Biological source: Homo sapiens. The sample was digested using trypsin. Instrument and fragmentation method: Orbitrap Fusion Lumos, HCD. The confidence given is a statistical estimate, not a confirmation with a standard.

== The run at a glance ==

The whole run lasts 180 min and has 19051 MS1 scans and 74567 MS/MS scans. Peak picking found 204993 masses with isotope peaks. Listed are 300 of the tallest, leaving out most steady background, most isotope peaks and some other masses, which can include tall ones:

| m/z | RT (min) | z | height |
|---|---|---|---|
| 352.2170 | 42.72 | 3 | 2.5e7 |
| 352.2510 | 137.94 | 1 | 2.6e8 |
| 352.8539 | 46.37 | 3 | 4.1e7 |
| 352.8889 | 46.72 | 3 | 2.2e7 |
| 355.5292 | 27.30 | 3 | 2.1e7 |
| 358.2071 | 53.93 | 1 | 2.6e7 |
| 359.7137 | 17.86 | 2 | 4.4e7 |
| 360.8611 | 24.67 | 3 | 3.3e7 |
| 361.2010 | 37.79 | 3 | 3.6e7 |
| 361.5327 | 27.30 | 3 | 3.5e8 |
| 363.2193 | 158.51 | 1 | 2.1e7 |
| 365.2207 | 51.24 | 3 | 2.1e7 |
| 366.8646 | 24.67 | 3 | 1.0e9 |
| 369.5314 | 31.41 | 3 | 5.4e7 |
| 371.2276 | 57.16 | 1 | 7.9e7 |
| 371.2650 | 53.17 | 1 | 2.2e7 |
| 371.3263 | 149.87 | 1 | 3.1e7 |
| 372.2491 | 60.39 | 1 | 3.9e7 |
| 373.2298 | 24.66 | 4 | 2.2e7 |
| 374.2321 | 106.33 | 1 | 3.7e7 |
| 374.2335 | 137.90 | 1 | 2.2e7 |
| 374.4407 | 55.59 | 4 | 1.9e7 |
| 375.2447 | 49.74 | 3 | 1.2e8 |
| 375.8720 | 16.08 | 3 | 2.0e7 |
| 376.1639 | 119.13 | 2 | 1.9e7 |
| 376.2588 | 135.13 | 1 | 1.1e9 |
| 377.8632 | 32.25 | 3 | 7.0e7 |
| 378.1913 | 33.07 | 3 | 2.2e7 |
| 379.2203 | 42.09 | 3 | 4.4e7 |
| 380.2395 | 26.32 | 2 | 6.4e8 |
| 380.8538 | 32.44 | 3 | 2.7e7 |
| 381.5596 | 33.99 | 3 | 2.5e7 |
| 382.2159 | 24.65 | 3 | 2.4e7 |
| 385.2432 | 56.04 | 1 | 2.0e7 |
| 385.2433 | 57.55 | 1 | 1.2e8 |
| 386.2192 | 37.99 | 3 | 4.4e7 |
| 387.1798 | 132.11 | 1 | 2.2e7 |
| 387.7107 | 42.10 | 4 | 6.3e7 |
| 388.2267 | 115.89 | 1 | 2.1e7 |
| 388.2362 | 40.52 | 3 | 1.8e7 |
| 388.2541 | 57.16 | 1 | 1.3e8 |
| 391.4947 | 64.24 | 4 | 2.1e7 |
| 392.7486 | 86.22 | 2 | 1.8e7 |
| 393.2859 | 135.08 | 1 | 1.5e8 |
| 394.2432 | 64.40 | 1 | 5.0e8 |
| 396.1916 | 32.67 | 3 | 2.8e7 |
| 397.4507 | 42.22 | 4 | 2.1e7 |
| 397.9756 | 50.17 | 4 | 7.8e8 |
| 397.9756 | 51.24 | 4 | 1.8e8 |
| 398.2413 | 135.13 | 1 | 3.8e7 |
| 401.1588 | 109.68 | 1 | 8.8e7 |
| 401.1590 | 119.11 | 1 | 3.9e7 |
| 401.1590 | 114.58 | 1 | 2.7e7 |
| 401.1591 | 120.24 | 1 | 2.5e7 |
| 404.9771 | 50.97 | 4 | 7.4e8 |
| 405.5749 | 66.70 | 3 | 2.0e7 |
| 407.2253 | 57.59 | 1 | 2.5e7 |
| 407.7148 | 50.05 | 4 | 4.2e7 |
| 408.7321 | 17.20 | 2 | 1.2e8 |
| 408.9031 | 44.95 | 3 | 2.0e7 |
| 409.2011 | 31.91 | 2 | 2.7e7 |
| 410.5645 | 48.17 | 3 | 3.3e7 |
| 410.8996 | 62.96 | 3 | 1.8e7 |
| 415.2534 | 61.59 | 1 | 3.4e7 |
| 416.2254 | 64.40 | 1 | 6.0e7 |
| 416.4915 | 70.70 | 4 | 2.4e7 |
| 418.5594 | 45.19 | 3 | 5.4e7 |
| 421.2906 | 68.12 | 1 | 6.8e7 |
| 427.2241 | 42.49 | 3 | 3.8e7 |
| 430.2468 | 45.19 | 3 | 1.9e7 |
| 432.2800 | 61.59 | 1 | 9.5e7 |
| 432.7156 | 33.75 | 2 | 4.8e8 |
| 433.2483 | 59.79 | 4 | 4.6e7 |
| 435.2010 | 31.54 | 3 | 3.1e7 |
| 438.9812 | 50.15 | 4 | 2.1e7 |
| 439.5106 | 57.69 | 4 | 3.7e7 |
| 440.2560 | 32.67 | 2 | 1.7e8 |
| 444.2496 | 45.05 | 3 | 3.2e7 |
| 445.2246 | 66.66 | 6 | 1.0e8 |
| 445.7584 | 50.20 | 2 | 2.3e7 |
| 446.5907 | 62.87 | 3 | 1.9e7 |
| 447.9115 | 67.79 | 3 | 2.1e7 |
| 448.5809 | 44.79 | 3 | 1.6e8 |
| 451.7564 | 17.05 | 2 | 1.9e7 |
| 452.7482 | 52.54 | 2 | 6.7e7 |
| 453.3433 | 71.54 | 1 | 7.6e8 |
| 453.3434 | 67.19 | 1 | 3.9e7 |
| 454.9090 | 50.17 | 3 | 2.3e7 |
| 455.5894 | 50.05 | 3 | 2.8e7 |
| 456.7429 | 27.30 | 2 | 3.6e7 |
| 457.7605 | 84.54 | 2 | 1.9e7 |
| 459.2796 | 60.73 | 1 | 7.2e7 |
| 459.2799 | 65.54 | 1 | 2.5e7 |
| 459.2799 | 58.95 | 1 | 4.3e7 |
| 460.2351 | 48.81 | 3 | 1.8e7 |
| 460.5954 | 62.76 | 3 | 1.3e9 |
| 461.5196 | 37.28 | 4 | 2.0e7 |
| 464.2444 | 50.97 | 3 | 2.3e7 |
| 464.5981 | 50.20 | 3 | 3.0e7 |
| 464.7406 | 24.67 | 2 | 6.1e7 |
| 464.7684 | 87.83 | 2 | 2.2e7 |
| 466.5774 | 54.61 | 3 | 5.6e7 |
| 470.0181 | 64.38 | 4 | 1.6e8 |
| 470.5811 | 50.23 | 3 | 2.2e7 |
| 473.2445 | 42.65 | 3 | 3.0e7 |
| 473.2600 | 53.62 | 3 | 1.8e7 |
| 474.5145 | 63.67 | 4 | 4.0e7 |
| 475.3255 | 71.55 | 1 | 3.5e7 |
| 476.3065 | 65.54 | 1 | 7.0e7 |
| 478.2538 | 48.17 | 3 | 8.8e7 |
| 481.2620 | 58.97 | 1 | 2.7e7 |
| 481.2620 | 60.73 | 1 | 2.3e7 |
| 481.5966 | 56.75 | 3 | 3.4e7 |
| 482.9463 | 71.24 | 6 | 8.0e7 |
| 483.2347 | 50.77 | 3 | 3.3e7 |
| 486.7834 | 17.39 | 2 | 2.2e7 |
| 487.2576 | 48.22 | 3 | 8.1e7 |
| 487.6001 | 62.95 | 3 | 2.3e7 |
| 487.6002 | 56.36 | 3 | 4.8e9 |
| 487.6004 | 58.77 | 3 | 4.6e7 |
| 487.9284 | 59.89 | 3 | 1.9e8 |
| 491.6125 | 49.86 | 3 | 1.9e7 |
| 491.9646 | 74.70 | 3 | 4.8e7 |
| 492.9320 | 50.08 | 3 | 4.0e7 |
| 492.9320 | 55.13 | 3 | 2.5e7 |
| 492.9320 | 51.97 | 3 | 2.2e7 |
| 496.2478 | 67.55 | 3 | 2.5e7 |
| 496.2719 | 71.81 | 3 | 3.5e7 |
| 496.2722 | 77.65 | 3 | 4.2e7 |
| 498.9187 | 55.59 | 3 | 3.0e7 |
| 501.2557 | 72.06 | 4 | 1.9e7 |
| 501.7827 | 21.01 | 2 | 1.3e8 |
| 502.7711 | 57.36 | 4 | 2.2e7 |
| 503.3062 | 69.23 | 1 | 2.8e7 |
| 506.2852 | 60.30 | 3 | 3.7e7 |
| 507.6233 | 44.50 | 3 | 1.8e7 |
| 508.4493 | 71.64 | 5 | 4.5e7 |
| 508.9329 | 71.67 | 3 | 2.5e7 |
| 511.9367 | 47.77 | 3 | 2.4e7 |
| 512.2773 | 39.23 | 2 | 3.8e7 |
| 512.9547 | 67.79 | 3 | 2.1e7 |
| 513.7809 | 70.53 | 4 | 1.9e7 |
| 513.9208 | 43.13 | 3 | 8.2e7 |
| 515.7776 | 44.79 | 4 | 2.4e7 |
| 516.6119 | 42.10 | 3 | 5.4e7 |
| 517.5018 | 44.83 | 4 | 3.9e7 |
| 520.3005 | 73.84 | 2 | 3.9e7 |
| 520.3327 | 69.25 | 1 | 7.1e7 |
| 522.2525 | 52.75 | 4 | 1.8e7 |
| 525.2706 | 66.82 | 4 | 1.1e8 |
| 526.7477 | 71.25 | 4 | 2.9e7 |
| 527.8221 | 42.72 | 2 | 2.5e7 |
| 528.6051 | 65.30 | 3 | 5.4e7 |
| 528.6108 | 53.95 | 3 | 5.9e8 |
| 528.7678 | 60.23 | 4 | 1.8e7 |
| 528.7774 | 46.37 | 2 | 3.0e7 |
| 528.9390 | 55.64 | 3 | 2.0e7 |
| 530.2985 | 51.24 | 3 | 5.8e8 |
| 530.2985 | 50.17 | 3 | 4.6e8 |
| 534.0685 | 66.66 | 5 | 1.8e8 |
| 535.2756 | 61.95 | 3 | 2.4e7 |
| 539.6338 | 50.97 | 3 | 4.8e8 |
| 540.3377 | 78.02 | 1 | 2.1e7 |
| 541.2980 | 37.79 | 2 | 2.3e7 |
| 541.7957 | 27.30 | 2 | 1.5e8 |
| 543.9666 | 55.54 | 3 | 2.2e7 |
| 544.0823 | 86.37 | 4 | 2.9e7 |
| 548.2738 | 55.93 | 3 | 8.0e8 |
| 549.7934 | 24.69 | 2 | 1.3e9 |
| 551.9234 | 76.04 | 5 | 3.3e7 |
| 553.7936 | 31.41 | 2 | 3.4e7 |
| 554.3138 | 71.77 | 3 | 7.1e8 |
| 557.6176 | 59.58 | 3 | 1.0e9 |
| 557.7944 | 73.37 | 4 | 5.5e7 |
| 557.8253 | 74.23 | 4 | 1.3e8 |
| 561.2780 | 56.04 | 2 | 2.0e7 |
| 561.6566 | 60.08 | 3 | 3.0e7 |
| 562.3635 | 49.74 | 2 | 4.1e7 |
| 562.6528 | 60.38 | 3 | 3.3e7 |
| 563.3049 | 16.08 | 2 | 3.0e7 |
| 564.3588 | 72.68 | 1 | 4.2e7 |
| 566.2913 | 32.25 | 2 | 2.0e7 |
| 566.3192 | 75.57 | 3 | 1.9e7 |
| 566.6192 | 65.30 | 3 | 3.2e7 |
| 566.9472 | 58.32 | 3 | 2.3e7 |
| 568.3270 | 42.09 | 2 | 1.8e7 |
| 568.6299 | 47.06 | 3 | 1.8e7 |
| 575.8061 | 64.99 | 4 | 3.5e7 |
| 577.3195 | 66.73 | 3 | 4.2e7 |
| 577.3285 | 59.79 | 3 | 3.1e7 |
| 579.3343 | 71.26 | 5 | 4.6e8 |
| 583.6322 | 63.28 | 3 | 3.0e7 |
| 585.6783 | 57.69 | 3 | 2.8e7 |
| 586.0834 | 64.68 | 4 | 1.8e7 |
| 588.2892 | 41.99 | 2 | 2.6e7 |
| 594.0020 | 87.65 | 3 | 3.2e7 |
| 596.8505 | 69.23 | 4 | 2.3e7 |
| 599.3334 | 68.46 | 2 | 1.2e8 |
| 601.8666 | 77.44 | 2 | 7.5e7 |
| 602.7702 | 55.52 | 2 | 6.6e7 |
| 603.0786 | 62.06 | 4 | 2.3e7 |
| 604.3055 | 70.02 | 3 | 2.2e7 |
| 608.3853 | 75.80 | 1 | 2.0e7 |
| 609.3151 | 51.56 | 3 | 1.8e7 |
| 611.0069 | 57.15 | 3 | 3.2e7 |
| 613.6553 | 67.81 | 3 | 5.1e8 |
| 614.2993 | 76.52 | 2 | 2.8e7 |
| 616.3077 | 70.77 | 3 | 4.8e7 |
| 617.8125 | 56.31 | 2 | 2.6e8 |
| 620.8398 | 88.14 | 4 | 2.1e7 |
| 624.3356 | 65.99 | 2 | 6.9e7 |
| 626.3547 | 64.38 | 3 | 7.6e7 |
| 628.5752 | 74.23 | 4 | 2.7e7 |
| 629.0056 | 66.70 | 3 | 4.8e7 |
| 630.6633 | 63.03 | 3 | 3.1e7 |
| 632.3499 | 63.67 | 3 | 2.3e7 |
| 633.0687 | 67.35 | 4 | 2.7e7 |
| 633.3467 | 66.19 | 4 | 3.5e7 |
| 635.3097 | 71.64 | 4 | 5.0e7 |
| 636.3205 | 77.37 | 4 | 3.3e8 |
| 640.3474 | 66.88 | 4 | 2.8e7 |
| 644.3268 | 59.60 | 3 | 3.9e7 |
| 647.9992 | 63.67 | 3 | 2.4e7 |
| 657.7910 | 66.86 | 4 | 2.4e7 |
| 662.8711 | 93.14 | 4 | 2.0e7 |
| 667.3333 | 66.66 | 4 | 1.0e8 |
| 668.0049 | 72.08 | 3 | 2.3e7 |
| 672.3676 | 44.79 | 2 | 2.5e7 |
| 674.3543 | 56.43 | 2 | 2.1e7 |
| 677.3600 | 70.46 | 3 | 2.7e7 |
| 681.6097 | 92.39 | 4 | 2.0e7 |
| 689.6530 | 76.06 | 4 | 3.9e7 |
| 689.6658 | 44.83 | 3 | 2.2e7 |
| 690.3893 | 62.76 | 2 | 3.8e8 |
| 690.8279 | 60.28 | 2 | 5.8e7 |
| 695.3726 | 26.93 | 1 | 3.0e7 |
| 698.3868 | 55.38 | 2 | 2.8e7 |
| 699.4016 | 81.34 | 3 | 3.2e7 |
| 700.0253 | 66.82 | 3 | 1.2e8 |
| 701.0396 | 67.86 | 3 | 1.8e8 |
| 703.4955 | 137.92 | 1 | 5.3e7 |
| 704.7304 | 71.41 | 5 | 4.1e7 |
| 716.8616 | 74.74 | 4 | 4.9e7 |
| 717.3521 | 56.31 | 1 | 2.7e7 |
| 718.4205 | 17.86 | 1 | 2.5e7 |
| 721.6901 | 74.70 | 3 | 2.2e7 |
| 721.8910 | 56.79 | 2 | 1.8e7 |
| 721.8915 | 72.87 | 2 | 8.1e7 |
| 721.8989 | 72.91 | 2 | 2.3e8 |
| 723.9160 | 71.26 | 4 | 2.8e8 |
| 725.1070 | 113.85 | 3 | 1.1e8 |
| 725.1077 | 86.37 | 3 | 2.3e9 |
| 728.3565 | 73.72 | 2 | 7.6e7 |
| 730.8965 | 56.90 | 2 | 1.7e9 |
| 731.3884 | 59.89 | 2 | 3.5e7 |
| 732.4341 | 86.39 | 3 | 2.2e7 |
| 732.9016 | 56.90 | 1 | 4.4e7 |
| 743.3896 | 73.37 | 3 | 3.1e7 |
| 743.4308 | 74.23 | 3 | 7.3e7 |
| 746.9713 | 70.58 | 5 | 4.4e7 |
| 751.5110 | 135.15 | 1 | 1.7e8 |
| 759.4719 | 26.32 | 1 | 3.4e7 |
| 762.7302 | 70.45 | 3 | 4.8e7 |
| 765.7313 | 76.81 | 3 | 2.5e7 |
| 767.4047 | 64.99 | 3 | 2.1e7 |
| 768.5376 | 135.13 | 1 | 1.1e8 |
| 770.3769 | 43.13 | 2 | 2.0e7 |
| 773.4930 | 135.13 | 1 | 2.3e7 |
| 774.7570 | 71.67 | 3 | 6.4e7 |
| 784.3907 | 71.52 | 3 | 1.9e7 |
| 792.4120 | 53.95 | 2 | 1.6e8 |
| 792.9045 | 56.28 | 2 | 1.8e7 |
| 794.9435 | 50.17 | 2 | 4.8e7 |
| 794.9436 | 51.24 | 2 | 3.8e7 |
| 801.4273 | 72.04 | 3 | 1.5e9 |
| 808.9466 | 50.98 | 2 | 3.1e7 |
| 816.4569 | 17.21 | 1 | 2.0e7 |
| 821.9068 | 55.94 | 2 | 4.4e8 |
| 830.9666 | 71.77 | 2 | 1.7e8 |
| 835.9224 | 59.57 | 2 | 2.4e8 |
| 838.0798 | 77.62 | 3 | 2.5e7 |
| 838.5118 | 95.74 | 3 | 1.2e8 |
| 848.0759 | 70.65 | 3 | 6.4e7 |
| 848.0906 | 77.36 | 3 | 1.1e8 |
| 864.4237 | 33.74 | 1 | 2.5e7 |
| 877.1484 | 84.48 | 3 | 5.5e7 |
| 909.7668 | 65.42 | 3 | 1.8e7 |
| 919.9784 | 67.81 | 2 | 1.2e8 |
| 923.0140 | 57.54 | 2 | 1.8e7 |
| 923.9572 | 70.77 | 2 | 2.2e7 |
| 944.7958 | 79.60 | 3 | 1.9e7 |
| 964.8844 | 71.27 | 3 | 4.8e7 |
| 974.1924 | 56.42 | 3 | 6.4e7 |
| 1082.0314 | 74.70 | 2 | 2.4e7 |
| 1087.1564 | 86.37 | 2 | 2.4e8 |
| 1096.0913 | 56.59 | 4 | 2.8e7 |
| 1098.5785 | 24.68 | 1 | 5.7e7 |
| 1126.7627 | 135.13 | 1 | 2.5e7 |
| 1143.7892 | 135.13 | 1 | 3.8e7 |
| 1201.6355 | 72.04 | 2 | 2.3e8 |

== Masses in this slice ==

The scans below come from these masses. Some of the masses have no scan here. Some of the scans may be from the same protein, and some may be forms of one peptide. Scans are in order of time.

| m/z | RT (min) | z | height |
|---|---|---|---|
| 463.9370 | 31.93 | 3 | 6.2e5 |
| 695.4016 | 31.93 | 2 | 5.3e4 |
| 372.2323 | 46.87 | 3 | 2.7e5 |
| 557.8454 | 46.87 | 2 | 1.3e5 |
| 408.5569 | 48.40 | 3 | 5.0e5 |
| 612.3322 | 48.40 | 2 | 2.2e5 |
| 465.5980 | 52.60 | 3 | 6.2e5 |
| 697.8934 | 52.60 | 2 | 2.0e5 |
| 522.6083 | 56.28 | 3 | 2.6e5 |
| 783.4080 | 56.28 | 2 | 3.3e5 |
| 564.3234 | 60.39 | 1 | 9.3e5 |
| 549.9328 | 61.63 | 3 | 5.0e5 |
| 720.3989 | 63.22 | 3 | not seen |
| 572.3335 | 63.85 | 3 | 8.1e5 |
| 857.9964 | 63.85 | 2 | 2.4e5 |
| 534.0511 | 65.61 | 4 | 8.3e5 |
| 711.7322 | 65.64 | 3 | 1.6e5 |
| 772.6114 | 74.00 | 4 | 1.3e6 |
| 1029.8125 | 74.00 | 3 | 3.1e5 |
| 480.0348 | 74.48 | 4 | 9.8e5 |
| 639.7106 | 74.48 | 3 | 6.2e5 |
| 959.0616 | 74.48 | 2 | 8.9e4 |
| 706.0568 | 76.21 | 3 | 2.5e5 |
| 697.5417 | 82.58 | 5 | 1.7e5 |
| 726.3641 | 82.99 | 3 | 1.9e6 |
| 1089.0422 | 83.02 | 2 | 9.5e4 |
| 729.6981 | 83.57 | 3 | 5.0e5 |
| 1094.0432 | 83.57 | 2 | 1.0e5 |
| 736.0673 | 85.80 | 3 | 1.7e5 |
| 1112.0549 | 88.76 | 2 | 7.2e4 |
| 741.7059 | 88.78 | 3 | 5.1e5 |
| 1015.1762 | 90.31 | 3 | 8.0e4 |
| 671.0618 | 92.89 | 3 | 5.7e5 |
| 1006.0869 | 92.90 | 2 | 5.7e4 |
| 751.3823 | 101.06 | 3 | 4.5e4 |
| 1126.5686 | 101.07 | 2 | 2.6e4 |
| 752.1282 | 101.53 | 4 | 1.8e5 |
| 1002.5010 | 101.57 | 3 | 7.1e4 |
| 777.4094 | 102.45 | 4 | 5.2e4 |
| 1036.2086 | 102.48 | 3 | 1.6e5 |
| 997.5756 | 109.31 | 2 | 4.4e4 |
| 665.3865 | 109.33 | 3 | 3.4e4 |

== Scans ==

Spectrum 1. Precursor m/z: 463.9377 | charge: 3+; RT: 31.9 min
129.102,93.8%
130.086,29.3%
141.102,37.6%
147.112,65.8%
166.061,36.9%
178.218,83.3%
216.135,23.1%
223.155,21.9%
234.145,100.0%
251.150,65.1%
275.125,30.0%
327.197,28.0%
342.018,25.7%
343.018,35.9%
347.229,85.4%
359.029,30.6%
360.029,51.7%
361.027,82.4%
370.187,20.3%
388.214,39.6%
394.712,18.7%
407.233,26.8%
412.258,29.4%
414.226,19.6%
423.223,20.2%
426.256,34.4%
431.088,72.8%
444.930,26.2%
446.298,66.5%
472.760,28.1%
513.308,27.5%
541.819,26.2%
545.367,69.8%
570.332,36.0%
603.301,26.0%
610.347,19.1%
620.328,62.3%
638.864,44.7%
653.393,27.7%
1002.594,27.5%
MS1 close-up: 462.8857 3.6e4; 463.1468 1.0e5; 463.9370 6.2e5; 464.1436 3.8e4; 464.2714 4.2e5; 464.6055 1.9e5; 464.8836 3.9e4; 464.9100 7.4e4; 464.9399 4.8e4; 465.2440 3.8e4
Match: IHHSGAK[GG]VVLSK
ID confidence: 99%
Matched peaks:
y1-H2O	129.102
y1-NH3	130.086
y1	147.112
y2-H2O	216.135
a2	223.155
y2	234.145
b2	251.150
int(HH)	275.125
y3	347.229
b3	388.214
b7++	423.223
y4	446.298
b8++	472.760
y5	545.367
y10++	570.332
b6	603.301
y11++	638.864
y9	1002.594

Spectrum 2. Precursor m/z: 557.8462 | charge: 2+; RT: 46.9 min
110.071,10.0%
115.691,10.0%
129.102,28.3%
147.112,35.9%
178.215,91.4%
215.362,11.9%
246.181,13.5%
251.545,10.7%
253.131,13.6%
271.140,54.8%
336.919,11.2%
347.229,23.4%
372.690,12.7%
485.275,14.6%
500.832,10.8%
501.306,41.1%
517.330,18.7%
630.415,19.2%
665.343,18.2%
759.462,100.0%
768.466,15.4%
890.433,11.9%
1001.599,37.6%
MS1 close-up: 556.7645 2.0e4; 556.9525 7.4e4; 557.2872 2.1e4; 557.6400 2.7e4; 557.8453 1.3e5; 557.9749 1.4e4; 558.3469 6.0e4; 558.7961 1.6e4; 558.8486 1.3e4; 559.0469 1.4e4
Match: IK[GG]EIAVTVK
ID confidence: 99%
Matched peaks:
y1-H2O	129.102
y1	147.112
y2	246.181
y3	347.229
b3	485.275
y8++	501.306
y5	517.330
y6	630.415
y7	759.462
b6	768.466
y8	1001.599

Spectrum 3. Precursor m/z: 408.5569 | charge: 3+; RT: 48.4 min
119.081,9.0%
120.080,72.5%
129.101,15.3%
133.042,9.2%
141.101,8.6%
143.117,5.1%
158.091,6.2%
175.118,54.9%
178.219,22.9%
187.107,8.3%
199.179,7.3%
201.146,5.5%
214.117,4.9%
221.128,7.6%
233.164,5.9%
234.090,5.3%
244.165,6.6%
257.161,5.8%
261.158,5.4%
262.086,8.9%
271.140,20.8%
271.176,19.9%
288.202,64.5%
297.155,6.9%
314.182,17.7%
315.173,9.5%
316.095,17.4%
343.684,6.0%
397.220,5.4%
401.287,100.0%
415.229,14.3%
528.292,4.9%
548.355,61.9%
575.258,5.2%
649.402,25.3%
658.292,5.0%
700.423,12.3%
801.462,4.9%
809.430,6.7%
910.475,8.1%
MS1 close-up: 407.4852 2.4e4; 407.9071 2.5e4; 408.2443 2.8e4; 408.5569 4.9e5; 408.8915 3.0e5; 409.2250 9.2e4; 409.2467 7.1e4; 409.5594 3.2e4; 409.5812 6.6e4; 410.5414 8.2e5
Match: AK[GG]TC[Carbamidomethyl]TFILR
ID confidence: 99%
Matched peaks:
immonium F	120.080
immonium C(cam)	133.042
y1-NH3	158.091
y1	175.118
y3++	201.146
int(FI-CO)	233.164
int(TC[Carbamidomethyl]-CO)	234.090
int(FI)	261.158
int(TC[Carbamidomethyl])	262.086
y2-NH3	271.176
y2	288.202
b2-NH3	297.155
b2	314.182
b3-H2O	397.220
y3	401.287
b3	415.229
y4	548.355
b4	575.258
y5	649.402
b5-H2O	658.292
y6	809.430
y7	910.475

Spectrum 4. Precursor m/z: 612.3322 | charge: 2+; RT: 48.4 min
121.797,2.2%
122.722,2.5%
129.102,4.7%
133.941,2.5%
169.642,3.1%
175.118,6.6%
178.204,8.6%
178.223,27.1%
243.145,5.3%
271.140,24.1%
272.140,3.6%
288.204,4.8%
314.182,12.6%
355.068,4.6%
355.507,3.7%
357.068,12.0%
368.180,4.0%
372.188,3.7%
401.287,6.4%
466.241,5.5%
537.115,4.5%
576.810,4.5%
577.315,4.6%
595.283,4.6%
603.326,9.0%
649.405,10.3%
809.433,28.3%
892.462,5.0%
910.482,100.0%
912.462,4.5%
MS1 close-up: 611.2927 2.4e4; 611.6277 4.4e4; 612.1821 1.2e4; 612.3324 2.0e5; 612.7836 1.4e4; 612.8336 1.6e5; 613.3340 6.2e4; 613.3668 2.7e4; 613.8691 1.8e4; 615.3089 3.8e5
Same neutral mass as scan 3, at another charge and at about the same time. Shared peaks include that scan's b2, y1, y2, y3, y5, y6 and y7.
Match: AK[GG]TC[Carbamidomethyl]TFILR
ID confidence: 99%
Matched peaks:
y1	175.118
y2	288.204
b2	314.182
y3	401.287
y8++	576.810
y8++ iso1	577.315
precursor-H2O++	603.326
y5	649.405
y6	809.433
y7-H2O	892.462
y7	910.482

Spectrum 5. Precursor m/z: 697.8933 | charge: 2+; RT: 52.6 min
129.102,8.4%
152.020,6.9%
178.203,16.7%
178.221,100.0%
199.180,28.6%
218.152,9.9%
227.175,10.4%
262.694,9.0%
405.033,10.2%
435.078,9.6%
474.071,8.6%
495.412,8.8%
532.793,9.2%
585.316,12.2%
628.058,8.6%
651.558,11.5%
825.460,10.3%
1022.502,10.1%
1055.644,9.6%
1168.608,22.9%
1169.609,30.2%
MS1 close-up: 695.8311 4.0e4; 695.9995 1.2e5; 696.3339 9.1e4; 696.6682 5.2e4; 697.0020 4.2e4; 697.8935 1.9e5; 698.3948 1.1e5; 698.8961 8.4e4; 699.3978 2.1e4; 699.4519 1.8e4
Match: LISQQK[GG]AFFAK
ID confidence: 90%
Matched peaks:
y1-H2O	129.102
a2	199.180
y2	218.152
b2	227.175
y6	825.460
y9	1168.608
y9 iso1	1169.609

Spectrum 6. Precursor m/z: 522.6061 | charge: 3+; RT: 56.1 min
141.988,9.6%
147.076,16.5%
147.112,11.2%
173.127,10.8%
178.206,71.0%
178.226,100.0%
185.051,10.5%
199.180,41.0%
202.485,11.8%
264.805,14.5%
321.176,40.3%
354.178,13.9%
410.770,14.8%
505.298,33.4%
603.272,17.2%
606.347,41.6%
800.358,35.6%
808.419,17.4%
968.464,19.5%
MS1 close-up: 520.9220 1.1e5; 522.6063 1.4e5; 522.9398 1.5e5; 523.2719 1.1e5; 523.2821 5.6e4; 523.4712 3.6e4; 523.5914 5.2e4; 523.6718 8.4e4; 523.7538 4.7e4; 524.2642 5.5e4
Match: LLEK[GG]C[Carbamidomethyl]AMTALSSK
ID confidence: 99%
Matched peaks:
y1	147.112
a2	199.180
y3	321.176
y5	505.298
y6	606.347
y8	808.419
y9	968.464

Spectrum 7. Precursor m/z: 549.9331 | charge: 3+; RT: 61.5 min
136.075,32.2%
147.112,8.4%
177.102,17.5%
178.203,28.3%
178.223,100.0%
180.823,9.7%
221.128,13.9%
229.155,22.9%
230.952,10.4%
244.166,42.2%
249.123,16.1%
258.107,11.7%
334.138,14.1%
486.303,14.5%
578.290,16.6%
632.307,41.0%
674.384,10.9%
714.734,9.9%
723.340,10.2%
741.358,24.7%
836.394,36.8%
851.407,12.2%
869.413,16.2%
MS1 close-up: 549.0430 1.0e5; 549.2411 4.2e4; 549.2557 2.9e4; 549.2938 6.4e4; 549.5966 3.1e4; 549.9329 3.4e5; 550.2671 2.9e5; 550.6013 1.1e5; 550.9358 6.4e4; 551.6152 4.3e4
Match: K[GG]TFSYAGFEMQPK
ID confidence: 99%
Matched peaks:
immonium Y	136.075
y1	147.112
int(TF-CO)	221.128
y2	244.166
int(TF)	249.123
int(GFE)	334.138
b4	578.290
y5	632.307
b5-H2O	723.340
b5	741.358
y7	836.394
b7-H2O	851.407
b7	869.413

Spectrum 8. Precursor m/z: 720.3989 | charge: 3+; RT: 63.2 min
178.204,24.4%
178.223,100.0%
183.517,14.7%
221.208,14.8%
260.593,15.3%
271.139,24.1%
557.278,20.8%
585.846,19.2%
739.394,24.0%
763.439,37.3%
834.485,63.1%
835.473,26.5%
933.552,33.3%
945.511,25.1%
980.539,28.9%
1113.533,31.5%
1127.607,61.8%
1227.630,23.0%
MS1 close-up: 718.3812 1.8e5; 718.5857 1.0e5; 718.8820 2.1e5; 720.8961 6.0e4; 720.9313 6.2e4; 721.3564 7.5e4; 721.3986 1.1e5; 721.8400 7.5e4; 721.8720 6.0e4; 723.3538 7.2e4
Match: KVQGGALEDSQLVAGVAFK[GG]K
ID confidence: 50%
Not ruled out: KVQGGALEDSQLVAGVAFKK[GG] [10%]; other [40%]
The site of the modification is ambiguous.
Matched peaks (best match):
b11++	557.278
y6	763.439
y7	834.485
y8	933.552
b11	1113.533

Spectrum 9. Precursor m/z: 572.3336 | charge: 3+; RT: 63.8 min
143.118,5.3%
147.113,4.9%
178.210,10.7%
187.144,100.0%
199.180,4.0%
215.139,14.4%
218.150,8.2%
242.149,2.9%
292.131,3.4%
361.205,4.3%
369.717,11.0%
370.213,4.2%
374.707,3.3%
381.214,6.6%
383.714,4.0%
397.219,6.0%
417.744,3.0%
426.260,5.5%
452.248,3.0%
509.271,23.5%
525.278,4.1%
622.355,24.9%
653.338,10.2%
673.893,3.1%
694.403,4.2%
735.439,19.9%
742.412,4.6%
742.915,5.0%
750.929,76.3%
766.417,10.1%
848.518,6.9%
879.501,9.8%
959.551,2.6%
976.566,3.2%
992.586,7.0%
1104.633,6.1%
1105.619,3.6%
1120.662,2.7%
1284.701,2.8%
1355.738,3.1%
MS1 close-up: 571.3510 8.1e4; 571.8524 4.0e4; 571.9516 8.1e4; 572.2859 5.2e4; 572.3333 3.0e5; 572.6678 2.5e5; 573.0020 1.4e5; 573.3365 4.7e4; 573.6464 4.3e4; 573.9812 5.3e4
Match: TIPGK[GG]QQLLIGAYAK
ID confidence: 99%
Matched peaks:
y1	147.113
a2	187.144
b2	215.139
y2	218.150
int(QL)	242.149
int(GAY)	292.131
b6-H2O++	361.205
y3	381.214
int(PGK[GG])	397.219
y4	452.248
y5	509.271
int(PGK[GG]Q)	525.278
y6	622.355
int(PGK[GG]QQ)	653.338
y11++	673.893
y7	735.439
y13-NH3++	742.412
y13-NH3++ iso1	742.915
y13++	750.929
int(PGK[GG]QQL)	766.417
y8	848.518
y9-NH3	959.551
y10	1104.633

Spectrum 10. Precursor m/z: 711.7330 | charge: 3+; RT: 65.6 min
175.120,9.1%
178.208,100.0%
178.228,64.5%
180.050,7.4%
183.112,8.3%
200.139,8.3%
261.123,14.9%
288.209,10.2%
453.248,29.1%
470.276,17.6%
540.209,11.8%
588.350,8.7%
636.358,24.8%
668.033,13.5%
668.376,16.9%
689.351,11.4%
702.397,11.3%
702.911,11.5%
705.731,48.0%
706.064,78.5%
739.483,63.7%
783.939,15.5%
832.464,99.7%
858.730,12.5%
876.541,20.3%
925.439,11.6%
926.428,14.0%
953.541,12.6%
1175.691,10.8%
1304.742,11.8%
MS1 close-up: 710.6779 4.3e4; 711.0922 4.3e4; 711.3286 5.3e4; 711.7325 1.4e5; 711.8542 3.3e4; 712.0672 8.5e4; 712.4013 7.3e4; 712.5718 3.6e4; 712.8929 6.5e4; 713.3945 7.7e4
Match: QVK[GG]PYVEEGLHPQIIIR
ID confidence: 99%
Matched peaks:
y1	175.120
a2	200.139
int(PY)	261.123
y2	288.209
b3-NH3	453.248
b3	470.276
y10++	588.350
b11-NH3++	689.351
y12++	702.397
precursor-H2O+++	705.731
precursor-NH3+++	706.064
y6	739.483
y13++	783.939
y14++	832.464
y7	876.541
y15++	953.541
y10	1175.691
y11	1304.742

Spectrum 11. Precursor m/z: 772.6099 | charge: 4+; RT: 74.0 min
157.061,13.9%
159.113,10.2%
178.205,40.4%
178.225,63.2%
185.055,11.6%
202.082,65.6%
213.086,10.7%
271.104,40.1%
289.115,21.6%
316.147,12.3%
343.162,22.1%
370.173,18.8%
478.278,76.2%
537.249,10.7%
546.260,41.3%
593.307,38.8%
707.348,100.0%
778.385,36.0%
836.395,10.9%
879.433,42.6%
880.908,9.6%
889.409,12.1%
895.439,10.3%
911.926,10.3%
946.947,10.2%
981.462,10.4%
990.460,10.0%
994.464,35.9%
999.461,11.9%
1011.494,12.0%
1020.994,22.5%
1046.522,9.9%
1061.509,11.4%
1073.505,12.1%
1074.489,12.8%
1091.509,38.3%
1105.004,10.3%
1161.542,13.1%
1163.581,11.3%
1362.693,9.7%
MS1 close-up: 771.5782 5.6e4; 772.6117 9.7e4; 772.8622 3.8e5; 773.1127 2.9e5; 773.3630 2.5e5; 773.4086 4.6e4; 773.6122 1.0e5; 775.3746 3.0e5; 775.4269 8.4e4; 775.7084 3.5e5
Match: SNSVEMDWVLK[GG]HTGPNSPDTANDGFVR
ID confidence: 90%
Matched peaks:
b2-NH3	185.055
b2	202.082
int(PD)	213.086
b3-H2O	271.104
b3	289.115
b4-H2O	370.173
y4	478.278
y10++	546.260
y5	593.307
y6	707.348
y7	778.385
y8	879.433
b17-NH3++	990.460
y9	994.464
y18-H2O++	1011.494
y10-H2O	1073.505
y10-NH3	1074.489
y10	1091.509
b19++	1105.004

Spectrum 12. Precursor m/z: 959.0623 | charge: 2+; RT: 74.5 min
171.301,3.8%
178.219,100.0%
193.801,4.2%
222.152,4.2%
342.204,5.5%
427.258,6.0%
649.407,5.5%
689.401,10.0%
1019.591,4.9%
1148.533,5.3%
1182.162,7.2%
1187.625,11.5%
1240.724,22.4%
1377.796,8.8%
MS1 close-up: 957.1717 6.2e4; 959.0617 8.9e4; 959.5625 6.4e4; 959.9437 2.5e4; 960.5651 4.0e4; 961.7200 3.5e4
Match: LLDVVHPAAK[GG]TLVDIAK
ID confidence: 55%
Not ruled out: LLDVVHPAAKTLVDIAK[GG] [5%]; other [40%]
The site of the modification is ambiguous.
Matched peaks (best match):
b3	342.204
int(LDVV)	427.258
y12++	689.401
y11	1240.724
y12	1377.796

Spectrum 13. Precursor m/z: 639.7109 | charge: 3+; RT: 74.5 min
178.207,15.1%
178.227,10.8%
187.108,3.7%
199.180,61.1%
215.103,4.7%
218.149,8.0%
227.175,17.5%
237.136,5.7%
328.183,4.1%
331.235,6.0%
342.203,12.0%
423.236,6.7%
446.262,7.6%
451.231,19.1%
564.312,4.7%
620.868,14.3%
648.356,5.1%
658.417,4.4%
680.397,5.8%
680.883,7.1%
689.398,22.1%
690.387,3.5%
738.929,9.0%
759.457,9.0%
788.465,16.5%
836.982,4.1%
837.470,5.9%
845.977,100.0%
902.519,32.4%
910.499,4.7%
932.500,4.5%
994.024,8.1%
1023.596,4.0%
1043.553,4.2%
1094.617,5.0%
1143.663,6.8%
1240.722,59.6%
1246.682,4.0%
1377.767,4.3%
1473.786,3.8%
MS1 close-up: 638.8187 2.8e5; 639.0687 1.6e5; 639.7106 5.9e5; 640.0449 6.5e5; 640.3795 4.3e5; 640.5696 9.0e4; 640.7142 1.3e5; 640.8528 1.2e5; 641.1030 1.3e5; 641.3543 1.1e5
Match: LLDVVHPAAK[GG]TLVDIAK
ID confidence: 99%
Matched peaks:
int(DV-CO)	187.108
a2	199.180
int(DV)	215.103
y2	218.149
b2	227.175
int(VH)	237.136
y3	331.235
b3	342.203
y4	446.262
int(DVVH)	451.231
y11++	620.868
y6	658.417
y12-H2O++	680.397
y12-NH3++	680.883
y12++	689.398
y13++	738.929
y7	759.457
y14++	788.465
y15-H2O++	836.982
y15-NH3++	837.470
y15++	845.977
y16++	902.519
y10	1143.663
y11	1240.722
y12	1377.767

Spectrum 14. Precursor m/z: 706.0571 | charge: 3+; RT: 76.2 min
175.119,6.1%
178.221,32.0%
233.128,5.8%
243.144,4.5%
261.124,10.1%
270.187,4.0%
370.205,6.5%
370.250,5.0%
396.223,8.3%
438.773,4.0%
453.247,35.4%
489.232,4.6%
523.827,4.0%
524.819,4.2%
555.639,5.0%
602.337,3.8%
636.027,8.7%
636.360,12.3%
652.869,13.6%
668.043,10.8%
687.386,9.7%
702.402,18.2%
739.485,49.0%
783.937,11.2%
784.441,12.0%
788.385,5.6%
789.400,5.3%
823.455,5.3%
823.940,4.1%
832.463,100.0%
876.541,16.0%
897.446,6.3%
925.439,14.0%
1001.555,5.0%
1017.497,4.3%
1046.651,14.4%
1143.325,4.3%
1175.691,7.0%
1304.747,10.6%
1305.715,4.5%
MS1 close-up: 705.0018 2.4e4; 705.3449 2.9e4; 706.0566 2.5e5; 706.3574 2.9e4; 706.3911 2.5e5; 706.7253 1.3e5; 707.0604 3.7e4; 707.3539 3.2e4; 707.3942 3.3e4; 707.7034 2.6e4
Relative to scan 10, the neutral mass is about 17.03 Da lighter. The peaks in common include scan 10's y1, y6, y7, y10, y11, y12++, y13++ and y14++. Moved by the same mass: that scan's b3 to 453.247.
Match: [Gln->pyro-Glu]-QVK[GG]PYVEEGLHPQIIIR
ID confidence: 99%
Matched peaks:
y1	175.119
int(PY-CO)	233.128
int(PY)	261.124
y6++	370.250
y7++	438.773
b3	453.247
int(PYVE)	489.232
y9++	523.827
y15+++	636.027
y15+++ iso1	636.360
y11++	652.869
y12++	702.402
y6	739.485
y13++	783.937
y13++ iso1	784.441
y14-H2O++	823.455
y14-NH3++	823.940
y14++	832.463
y7	876.541
y9	1046.651
y10	1175.691
y11	1304.747

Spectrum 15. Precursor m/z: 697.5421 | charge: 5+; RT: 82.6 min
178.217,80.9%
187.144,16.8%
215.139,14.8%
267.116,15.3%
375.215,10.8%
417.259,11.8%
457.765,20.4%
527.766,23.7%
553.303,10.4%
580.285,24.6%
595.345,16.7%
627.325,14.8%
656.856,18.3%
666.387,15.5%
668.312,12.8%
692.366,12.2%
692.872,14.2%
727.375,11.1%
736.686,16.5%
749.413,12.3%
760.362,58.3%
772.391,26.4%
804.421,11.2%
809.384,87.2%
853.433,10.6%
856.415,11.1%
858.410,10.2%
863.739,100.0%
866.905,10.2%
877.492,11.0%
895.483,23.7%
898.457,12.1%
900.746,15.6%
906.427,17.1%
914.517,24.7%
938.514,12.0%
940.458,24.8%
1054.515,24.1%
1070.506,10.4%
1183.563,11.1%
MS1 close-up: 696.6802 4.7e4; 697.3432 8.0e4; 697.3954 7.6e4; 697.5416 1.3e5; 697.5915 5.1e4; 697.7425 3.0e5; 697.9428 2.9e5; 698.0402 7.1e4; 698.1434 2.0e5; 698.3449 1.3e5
Match: LPIGDVATQYFADRDMFC[Carbamidomethyl]AGRVPEEDLK[GG]R
ID confidence: 90%
Matched peaks:
y2	417.259
int(PIGDVA)	553.303
b6	595.345
y10++	656.856
b7	666.387
y11++	692.366
y11++ iso1	692.872
y17+++	736.686
b8-H2O	749.413
y18+++	760.362
y12++	772.391
y19+++	809.384
y20+++	863.739
b9-H2O	877.492
b9	895.483
y21+++	906.427

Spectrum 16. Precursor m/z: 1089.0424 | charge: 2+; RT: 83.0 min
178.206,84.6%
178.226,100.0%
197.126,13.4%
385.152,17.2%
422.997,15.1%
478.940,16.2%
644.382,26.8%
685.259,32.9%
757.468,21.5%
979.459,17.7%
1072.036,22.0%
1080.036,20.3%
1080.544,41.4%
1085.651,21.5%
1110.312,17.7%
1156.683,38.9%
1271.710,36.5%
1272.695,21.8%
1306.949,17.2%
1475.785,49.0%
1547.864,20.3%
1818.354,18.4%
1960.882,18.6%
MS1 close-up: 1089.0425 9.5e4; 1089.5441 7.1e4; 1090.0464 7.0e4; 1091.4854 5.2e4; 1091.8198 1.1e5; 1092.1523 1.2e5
Match: QLC[Carbamidomethyl]DNAGFDATNILNK[GG]LR
ID confidence: 90%
Matched peaks:
b3-NH3	385.152
y4	644.382
b6-NH3	685.259
y5	757.468
precursor-H2O++	1080.036
precursor-NH3++	1080.544
y8	1085.651
y9	1156.683
y10	1271.710
y12	1475.785

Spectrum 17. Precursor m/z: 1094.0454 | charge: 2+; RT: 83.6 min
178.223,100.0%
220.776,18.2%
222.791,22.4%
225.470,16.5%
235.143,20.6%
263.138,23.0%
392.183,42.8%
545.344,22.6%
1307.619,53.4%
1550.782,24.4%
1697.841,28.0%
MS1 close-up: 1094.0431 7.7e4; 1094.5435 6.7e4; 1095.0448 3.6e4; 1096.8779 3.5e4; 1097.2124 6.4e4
Match: YVEVFK[GG]SNSVEMDWVLK
ID confidence: 90%
Matched peaks:
a2	235.143
b2	263.138
b3	392.183
y4	545.344
y11	1307.619

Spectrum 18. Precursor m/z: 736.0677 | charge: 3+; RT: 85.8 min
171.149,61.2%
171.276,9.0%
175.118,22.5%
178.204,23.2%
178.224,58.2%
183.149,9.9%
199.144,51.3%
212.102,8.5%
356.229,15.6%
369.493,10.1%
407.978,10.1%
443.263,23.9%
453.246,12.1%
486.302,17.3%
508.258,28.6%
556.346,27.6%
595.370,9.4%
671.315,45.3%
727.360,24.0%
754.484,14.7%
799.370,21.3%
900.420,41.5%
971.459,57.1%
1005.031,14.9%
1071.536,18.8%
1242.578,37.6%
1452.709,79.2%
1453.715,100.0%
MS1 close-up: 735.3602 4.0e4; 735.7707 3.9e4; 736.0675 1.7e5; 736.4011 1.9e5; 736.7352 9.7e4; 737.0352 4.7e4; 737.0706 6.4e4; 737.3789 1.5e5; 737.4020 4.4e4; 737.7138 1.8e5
Match: VVLSK[GG]LPIGDVATQYFADR
ID confidence: 99%
Matched peaks:
a2	171.149
y1	175.118
b2	199.144
int(K[GG]L)	356.229
int(LSK[GG])	443.263
y4	508.258
int(LSK[GG]L)	556.346
y5	671.315
b6	754.484
y6	799.370
y7	900.420
y8	971.459
y11	1242.578
y13	1452.709
y13 iso1	1453.715

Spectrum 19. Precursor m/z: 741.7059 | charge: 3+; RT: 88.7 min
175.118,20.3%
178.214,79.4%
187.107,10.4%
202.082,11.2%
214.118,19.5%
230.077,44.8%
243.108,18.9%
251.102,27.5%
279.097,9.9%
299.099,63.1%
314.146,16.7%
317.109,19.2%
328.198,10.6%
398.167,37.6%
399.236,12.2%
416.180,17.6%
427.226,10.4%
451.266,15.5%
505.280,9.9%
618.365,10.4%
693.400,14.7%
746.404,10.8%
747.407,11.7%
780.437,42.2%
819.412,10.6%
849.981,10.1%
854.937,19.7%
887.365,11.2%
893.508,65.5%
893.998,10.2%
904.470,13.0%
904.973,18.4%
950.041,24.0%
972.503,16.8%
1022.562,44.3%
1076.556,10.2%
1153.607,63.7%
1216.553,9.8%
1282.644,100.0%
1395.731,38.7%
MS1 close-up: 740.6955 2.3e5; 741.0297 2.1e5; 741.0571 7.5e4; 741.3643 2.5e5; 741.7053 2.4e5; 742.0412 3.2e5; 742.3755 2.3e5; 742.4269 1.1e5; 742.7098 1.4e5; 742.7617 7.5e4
Match: NDSVVAGGGAIEMELSK[GG]YLR
ID confidence: 99%
Matched peaks:
y1	175.118
int(SV)	187.107
a2	202.082
b2	230.077
int(AGGG)	243.108
b3-H2O	299.099
b3	317.109
b4-H2O	398.167
b4	416.180
y3	451.266
y4	693.400
y5	780.437
y14++	819.412
y15++	854.937
y16++	904.470
y16++ iso1	904.973
y7	1022.562
y8	1153.607
y9	1282.644
y10	1395.731

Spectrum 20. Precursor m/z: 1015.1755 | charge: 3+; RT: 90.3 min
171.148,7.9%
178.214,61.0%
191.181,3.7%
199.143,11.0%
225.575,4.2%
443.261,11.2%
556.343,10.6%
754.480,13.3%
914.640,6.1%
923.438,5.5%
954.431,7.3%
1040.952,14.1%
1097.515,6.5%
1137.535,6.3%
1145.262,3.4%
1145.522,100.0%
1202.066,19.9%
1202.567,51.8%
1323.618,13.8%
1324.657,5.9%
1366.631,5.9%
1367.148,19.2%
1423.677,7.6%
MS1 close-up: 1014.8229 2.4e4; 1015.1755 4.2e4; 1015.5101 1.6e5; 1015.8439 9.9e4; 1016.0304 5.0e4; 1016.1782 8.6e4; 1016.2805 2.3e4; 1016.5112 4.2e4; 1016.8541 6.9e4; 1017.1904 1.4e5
Match: VVLSK[GG]LPIGDVATQYFADRDMFC[Carbamidomethyl]AGR
ID confidence: 60%
Not ruled out: other [40%]
Matched peaks:
a2	171.148
b2	199.143
int(LSK[GG])	443.261
int(LSK[GG]L)	556.343
b6	754.480
y16++	954.431
y20++	1145.522
y21++	1202.066
y21++ iso1	1202.567
y23++	1366.631

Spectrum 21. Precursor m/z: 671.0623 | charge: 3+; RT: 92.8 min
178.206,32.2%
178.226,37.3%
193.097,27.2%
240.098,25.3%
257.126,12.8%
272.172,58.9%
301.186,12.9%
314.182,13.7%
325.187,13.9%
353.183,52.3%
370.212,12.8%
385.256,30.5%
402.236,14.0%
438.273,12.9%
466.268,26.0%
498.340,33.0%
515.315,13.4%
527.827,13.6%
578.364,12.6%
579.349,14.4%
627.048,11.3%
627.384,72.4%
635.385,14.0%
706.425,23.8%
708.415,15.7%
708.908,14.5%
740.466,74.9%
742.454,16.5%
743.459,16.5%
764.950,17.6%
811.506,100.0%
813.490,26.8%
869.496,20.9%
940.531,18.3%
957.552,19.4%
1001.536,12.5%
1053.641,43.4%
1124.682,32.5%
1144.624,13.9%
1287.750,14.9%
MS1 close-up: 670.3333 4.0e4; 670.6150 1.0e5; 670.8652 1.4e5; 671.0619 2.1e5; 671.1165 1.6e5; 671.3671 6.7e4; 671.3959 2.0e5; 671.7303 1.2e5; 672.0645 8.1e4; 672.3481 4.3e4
Match: QQLLIGAYAK[GG]ALEIIPR
ID confidence: 99%
Matched peaks:
b2-NH3	240.098
b2	257.126
y2	272.172
int(AK[GG])	314.182
b3-NH3	353.183
b3	370.212
y3	385.256
b4-NH3	466.268
y4	498.340
b5-H2O	578.364
b5-NH3	579.349
y5	627.384
b6-H2O	635.385
b7-H2O	706.425
y12++	708.415
y6	740.466
y13++	764.950
y7	811.506
b8-H2O	869.496
b9-H2O	940.531
y8	1053.641
y9	1124.682
y10	1287.750

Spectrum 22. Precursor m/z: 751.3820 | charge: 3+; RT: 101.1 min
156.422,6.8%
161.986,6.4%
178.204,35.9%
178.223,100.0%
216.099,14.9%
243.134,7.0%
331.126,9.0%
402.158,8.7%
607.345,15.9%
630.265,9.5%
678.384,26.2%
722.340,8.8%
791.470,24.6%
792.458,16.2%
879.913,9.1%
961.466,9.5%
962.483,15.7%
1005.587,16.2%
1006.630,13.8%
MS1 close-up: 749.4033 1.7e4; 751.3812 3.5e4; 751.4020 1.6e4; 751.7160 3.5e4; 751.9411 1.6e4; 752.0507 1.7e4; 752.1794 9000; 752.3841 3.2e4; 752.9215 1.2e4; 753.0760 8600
Match: SQDAEVGDGTTSVTLLAAEFLK
ID confidence: 90%
Matched peaks:
b2	216.099
b3	331.126
b4	402.158
y5	607.345
b6	630.265
y6	678.384
y7	791.470
y9	1005.587

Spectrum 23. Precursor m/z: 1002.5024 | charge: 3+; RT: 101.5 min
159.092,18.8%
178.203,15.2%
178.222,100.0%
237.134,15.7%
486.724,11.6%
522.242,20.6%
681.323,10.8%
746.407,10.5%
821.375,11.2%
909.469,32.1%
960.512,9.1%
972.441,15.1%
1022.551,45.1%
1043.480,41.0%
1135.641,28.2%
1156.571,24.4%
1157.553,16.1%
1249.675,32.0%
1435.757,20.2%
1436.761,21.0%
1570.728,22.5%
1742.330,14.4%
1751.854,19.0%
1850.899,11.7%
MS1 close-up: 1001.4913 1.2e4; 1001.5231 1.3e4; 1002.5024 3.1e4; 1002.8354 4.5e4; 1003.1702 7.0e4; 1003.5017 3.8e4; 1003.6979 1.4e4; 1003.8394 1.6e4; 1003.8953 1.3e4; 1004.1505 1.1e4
Match: VHTVEDYQAIVDAEWNILYDK[GG]LEK
ID confidence: 90%
Matched peaks:
immonium W	159.092
b2	237.134
b8++	486.724
b9++	522.242
b6	681.323
y5	746.407
y6	909.469
b8	972.441
y7	1022.551
b9	1043.480
y8	1135.641
b10	1156.571
y9	1249.675
y10	1435.757
y10 iso1	1436.761
b14	1570.728

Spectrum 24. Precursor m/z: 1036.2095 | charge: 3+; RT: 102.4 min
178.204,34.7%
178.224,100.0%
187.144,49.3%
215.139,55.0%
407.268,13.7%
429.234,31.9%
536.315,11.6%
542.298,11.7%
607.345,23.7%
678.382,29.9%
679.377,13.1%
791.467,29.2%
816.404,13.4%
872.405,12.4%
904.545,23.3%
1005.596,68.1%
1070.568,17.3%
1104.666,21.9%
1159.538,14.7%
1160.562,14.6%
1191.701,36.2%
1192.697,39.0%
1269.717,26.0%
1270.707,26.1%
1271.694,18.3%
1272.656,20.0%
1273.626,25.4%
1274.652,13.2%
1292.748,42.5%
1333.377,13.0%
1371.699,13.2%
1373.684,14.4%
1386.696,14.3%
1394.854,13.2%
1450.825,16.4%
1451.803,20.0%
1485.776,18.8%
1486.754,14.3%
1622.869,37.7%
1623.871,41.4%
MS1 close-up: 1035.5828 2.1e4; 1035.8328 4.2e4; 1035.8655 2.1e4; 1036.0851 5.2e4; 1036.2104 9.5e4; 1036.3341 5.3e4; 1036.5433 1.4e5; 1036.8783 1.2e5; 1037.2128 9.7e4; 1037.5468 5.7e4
Relative to scan 22, the neutral mass is about 854.48 Da heavier. Shared peaks include that scan's y5, y6, y7 and y9.
Match: TLVDIAK[GG]SQDAEVGDGTTSVTLLAAEFLK
ID confidence: 99%
Matched peaks:
a2	187.144
b2	215.139
y3	407.268
b4	429.234
y4	536.315
int(DIAK[GG])	542.298
y5	607.345
y6	678.382
y7	791.467
y8	904.545
y9	1005.596
y10	1104.666
y11	1191.701
y11 iso1	1192.697
y24-NH3++	1274.652
y12	1292.748
y14	1450.825
y16	1622.869
y16 iso1	1623.871

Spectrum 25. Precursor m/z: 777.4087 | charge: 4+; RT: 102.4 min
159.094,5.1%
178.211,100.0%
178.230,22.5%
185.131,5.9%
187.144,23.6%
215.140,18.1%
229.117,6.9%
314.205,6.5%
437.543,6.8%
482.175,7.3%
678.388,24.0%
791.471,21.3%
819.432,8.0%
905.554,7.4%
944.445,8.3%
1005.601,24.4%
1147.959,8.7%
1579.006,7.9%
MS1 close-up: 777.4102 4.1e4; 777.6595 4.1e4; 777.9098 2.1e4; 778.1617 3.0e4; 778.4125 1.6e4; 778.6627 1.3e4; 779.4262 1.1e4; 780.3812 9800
Same neutral mass as scan 24, in a different charge state and at about the same time. Shared peaks include scan 24's b2, y6, y7 and y9.
Match: TLVDIAK[GG]SQDAEVGDGTTSVTLLAAEFLK
ID confidence: 60%
Not ruled out: other [40%]
Matched peaks:
a2	187.144
b2	215.140
b3	314.205
y6	678.388
y7	791.471
y9	1005.601

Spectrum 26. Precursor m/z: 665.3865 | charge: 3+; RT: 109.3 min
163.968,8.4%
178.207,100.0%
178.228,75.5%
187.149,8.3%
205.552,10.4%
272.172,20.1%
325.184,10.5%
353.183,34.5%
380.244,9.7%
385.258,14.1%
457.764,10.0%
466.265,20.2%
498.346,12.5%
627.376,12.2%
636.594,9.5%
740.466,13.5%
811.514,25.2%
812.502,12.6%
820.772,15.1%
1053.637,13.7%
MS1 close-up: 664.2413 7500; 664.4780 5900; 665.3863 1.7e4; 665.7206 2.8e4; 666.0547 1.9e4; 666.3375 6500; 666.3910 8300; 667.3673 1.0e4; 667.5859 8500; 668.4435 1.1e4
Compared with scan 21, the neutral mass is about 17.03 Da lighter. The peaks in common include that scan's y2, y3, y4, y5, y6, y7 and y8. Moved by the same mass: that scan's b3 to 353.183.
Match: [Gln->pyro-Glu]-QQLLIGAYAK[GG]ALEIIPR
ID confidence: 99%
Matched peaks:
y2	272.172
a3	325.184
b3	353.183
y3	385.258
b4	466.265
y4	498.346
y5	627.376
y6	740.466
y7	811.514
y8	1053.637

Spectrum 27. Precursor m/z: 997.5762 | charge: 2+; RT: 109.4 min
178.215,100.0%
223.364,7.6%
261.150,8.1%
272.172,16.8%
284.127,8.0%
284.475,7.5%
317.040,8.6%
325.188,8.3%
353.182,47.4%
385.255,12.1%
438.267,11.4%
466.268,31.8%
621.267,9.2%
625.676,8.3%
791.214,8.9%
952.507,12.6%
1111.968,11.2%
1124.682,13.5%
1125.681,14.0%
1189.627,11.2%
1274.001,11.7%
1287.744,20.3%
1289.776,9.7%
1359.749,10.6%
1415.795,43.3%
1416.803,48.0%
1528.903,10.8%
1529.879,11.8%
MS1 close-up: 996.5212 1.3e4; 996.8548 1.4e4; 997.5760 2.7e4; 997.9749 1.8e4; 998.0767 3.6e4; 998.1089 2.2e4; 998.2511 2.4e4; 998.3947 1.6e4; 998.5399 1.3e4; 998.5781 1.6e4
Same neutral mass as scan 26, at another charge and at about the same time. Recurring here: scan 26's b3, b4, y2 and y3.
Match: [Gln->pyro-Glu]-QQLLIGAYAK[GG]ALEIIPR
ID confidence: 90%
Matched peaks:
y2	272.172
a3	325.188
b3	353.182
y3	385.255
b4	466.268
y9	1124.682
y9 iso1	1125.681
y10	1287.744
y12	1415.795
y12 iso1	1416.803
y13	1528.903

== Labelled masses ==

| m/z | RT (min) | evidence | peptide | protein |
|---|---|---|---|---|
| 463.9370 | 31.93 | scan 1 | IHHSGAK[GG]VVLSK | CCT7 |
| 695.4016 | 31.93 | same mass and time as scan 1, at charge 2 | IHHSGAK[GG]VVLSK | CCT7 |
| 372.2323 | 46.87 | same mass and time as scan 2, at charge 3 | IK[GG]EIAVTVK | CCT7 |
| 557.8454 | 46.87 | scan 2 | IK[GG]EIAVTVK | CCT7 |
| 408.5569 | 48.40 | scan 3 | AK[GG]TC[Carbamidomethyl]TFILR | CCT7 |
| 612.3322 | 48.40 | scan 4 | AK[GG]TC[Carbamidomethyl]TFILR | CCT7 |
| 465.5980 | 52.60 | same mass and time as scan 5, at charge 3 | LISQQK[GG]AFFAK | CCT7 |
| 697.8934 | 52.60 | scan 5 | LISQQK[GG]AFFAK | CCT7 |
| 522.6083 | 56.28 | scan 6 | LLEK[GG]C[Carbamidomethyl]AMTALSSK | CCT7 |
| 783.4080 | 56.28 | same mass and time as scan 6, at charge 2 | LLEK[GG]C[Carbamidomethyl]AMTALSSK | CCT7 |
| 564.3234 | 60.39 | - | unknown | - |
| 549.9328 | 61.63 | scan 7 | K[GG]TFSYAGFEMQPK | CCT7 |
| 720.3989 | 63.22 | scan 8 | KVQGGALEDSQLVAGVAFK[GG]K (only a guess) | CCT7, if the peptide is right |
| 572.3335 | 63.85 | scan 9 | TIPGK[GG]QQLLIGAYAK | CCT7 |
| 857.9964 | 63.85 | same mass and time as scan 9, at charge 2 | TIPGK[GG]QQLLIGAYAK | CCT7 |
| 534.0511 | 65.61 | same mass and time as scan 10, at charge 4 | QVK[GG]PYVEEGLHPQIIIR | CCT7 |
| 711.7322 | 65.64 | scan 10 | QVK[GG]PYVEEGLHPQIIIR | CCT7 |
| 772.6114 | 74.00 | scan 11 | SNSVEMDWVLK[GG]HTGPNSPDTANDGFVR | HNRNPH2 |
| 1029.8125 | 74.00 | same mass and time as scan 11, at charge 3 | SNSVEMDWVLK[GG]HTGPNSPDTANDGFVR | HNRNPH2 |
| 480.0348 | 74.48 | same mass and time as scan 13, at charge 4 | LLDVVHPAAK[GG]TLVDIAK | CCT7 |
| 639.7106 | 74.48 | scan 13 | LLDVVHPAAK[GG]TLVDIAK | CCT7 |
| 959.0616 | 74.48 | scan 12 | LLDVVHPAAK[GG]TLVDIAK (uncertain) | CCT7, if the peptide is right |
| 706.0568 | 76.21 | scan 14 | [Gln->pyro-Glu]-QVK[GG]PYVEEGLHPQIIIR | CCT7 |
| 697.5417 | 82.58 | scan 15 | LPIGDVATQYFADRDMFC[Carbamidomethyl]AGRVPEEDLK[GG]R | CCT7 |
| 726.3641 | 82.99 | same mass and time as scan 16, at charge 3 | QLC[Carbamidomethyl]DNAGFDATNILNK[GG]LR | CCT7 |
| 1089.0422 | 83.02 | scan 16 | QLC[Carbamidomethyl]DNAGFDATNILNK[GG]LR | CCT7 |
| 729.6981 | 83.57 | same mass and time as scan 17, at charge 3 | YVEVFK[GG]SNSVEMDWVLK | HNRNPH2 |
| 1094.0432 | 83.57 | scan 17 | YVEVFK[GG]SNSVEMDWVLK | HNRNPH2 |
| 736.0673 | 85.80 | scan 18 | VVLSK[GG]LPIGDVATQYFADR | CCT7 |
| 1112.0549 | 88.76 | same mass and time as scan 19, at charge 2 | NDSVVAGGGAIEMELSK[GG]YLR | CCT7 |
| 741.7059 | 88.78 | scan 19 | NDSVVAGGGAIEMELSK[GG]YLR | CCT7 |
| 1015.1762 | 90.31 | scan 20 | VVLSK[GG]LPIGDVATQYFADRDMFC[Carbamidomethyl]AGR (uncertain) | CCT7, if the peptide is right |
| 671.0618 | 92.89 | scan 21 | QQLLIGAYAK[GG]ALEIIPR | CCT7 |
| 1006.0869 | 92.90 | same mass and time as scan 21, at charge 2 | QQLLIGAYAK[GG]ALEIIPR | CCT7 |
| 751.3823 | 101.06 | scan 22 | SQDAEVGDGTTSVTLLAAEFLK | CCT7 |
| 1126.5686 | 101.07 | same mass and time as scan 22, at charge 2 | SQDAEVGDGTTSVTLLAAEFLK | CCT7 |
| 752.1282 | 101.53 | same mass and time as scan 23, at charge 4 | VHTVEDYQAIVDAEWNILYDK[GG]LEK | CCT7 |
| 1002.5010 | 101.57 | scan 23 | VHTVEDYQAIVDAEWNILYDK[GG]LEK | CCT7 |
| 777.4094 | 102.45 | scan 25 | TLVDIAK[GG]SQDAEVGDGTTSVTLLAAEFLK (uncertain) | CCT7, if the peptide is right |
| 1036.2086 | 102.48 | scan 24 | TLVDIAK[GG]SQDAEVGDGTTSVTLLAAEFLK | CCT7 |
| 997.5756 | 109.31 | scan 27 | [Gln->pyro-Glu]-QQLLIGAYAK[GG]ALEIIPR | CCT7 |
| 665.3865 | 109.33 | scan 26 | [Gln->pyro-Glu]-QQLLIGAYAK[GG]ALEIIPR | CCT7 |

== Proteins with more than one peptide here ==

- Scans 1, 2, 3, 4, 5, 6, 7, 9, 10, 13, 14, 15, 16, 18, 19, 21, 22, 23, 24, 26 and 27: 17 peptides of T-complex protein 1 subunit eta (CCT7, Q99832). These scans cover residues 68-123, 136-144, 154-177, 218-230, 257-321, 367-375, 402-421 and 426-465 of its 543 residues. Scans 8, 12, 20 and 25 may belong here too.
- Scans 11 and 17: 2 peptides of Heterogeneous nuclear ribonucleoprotein H2 (HNRNPH2, P55795). These scans cover residues 82-114 of its 449 residues.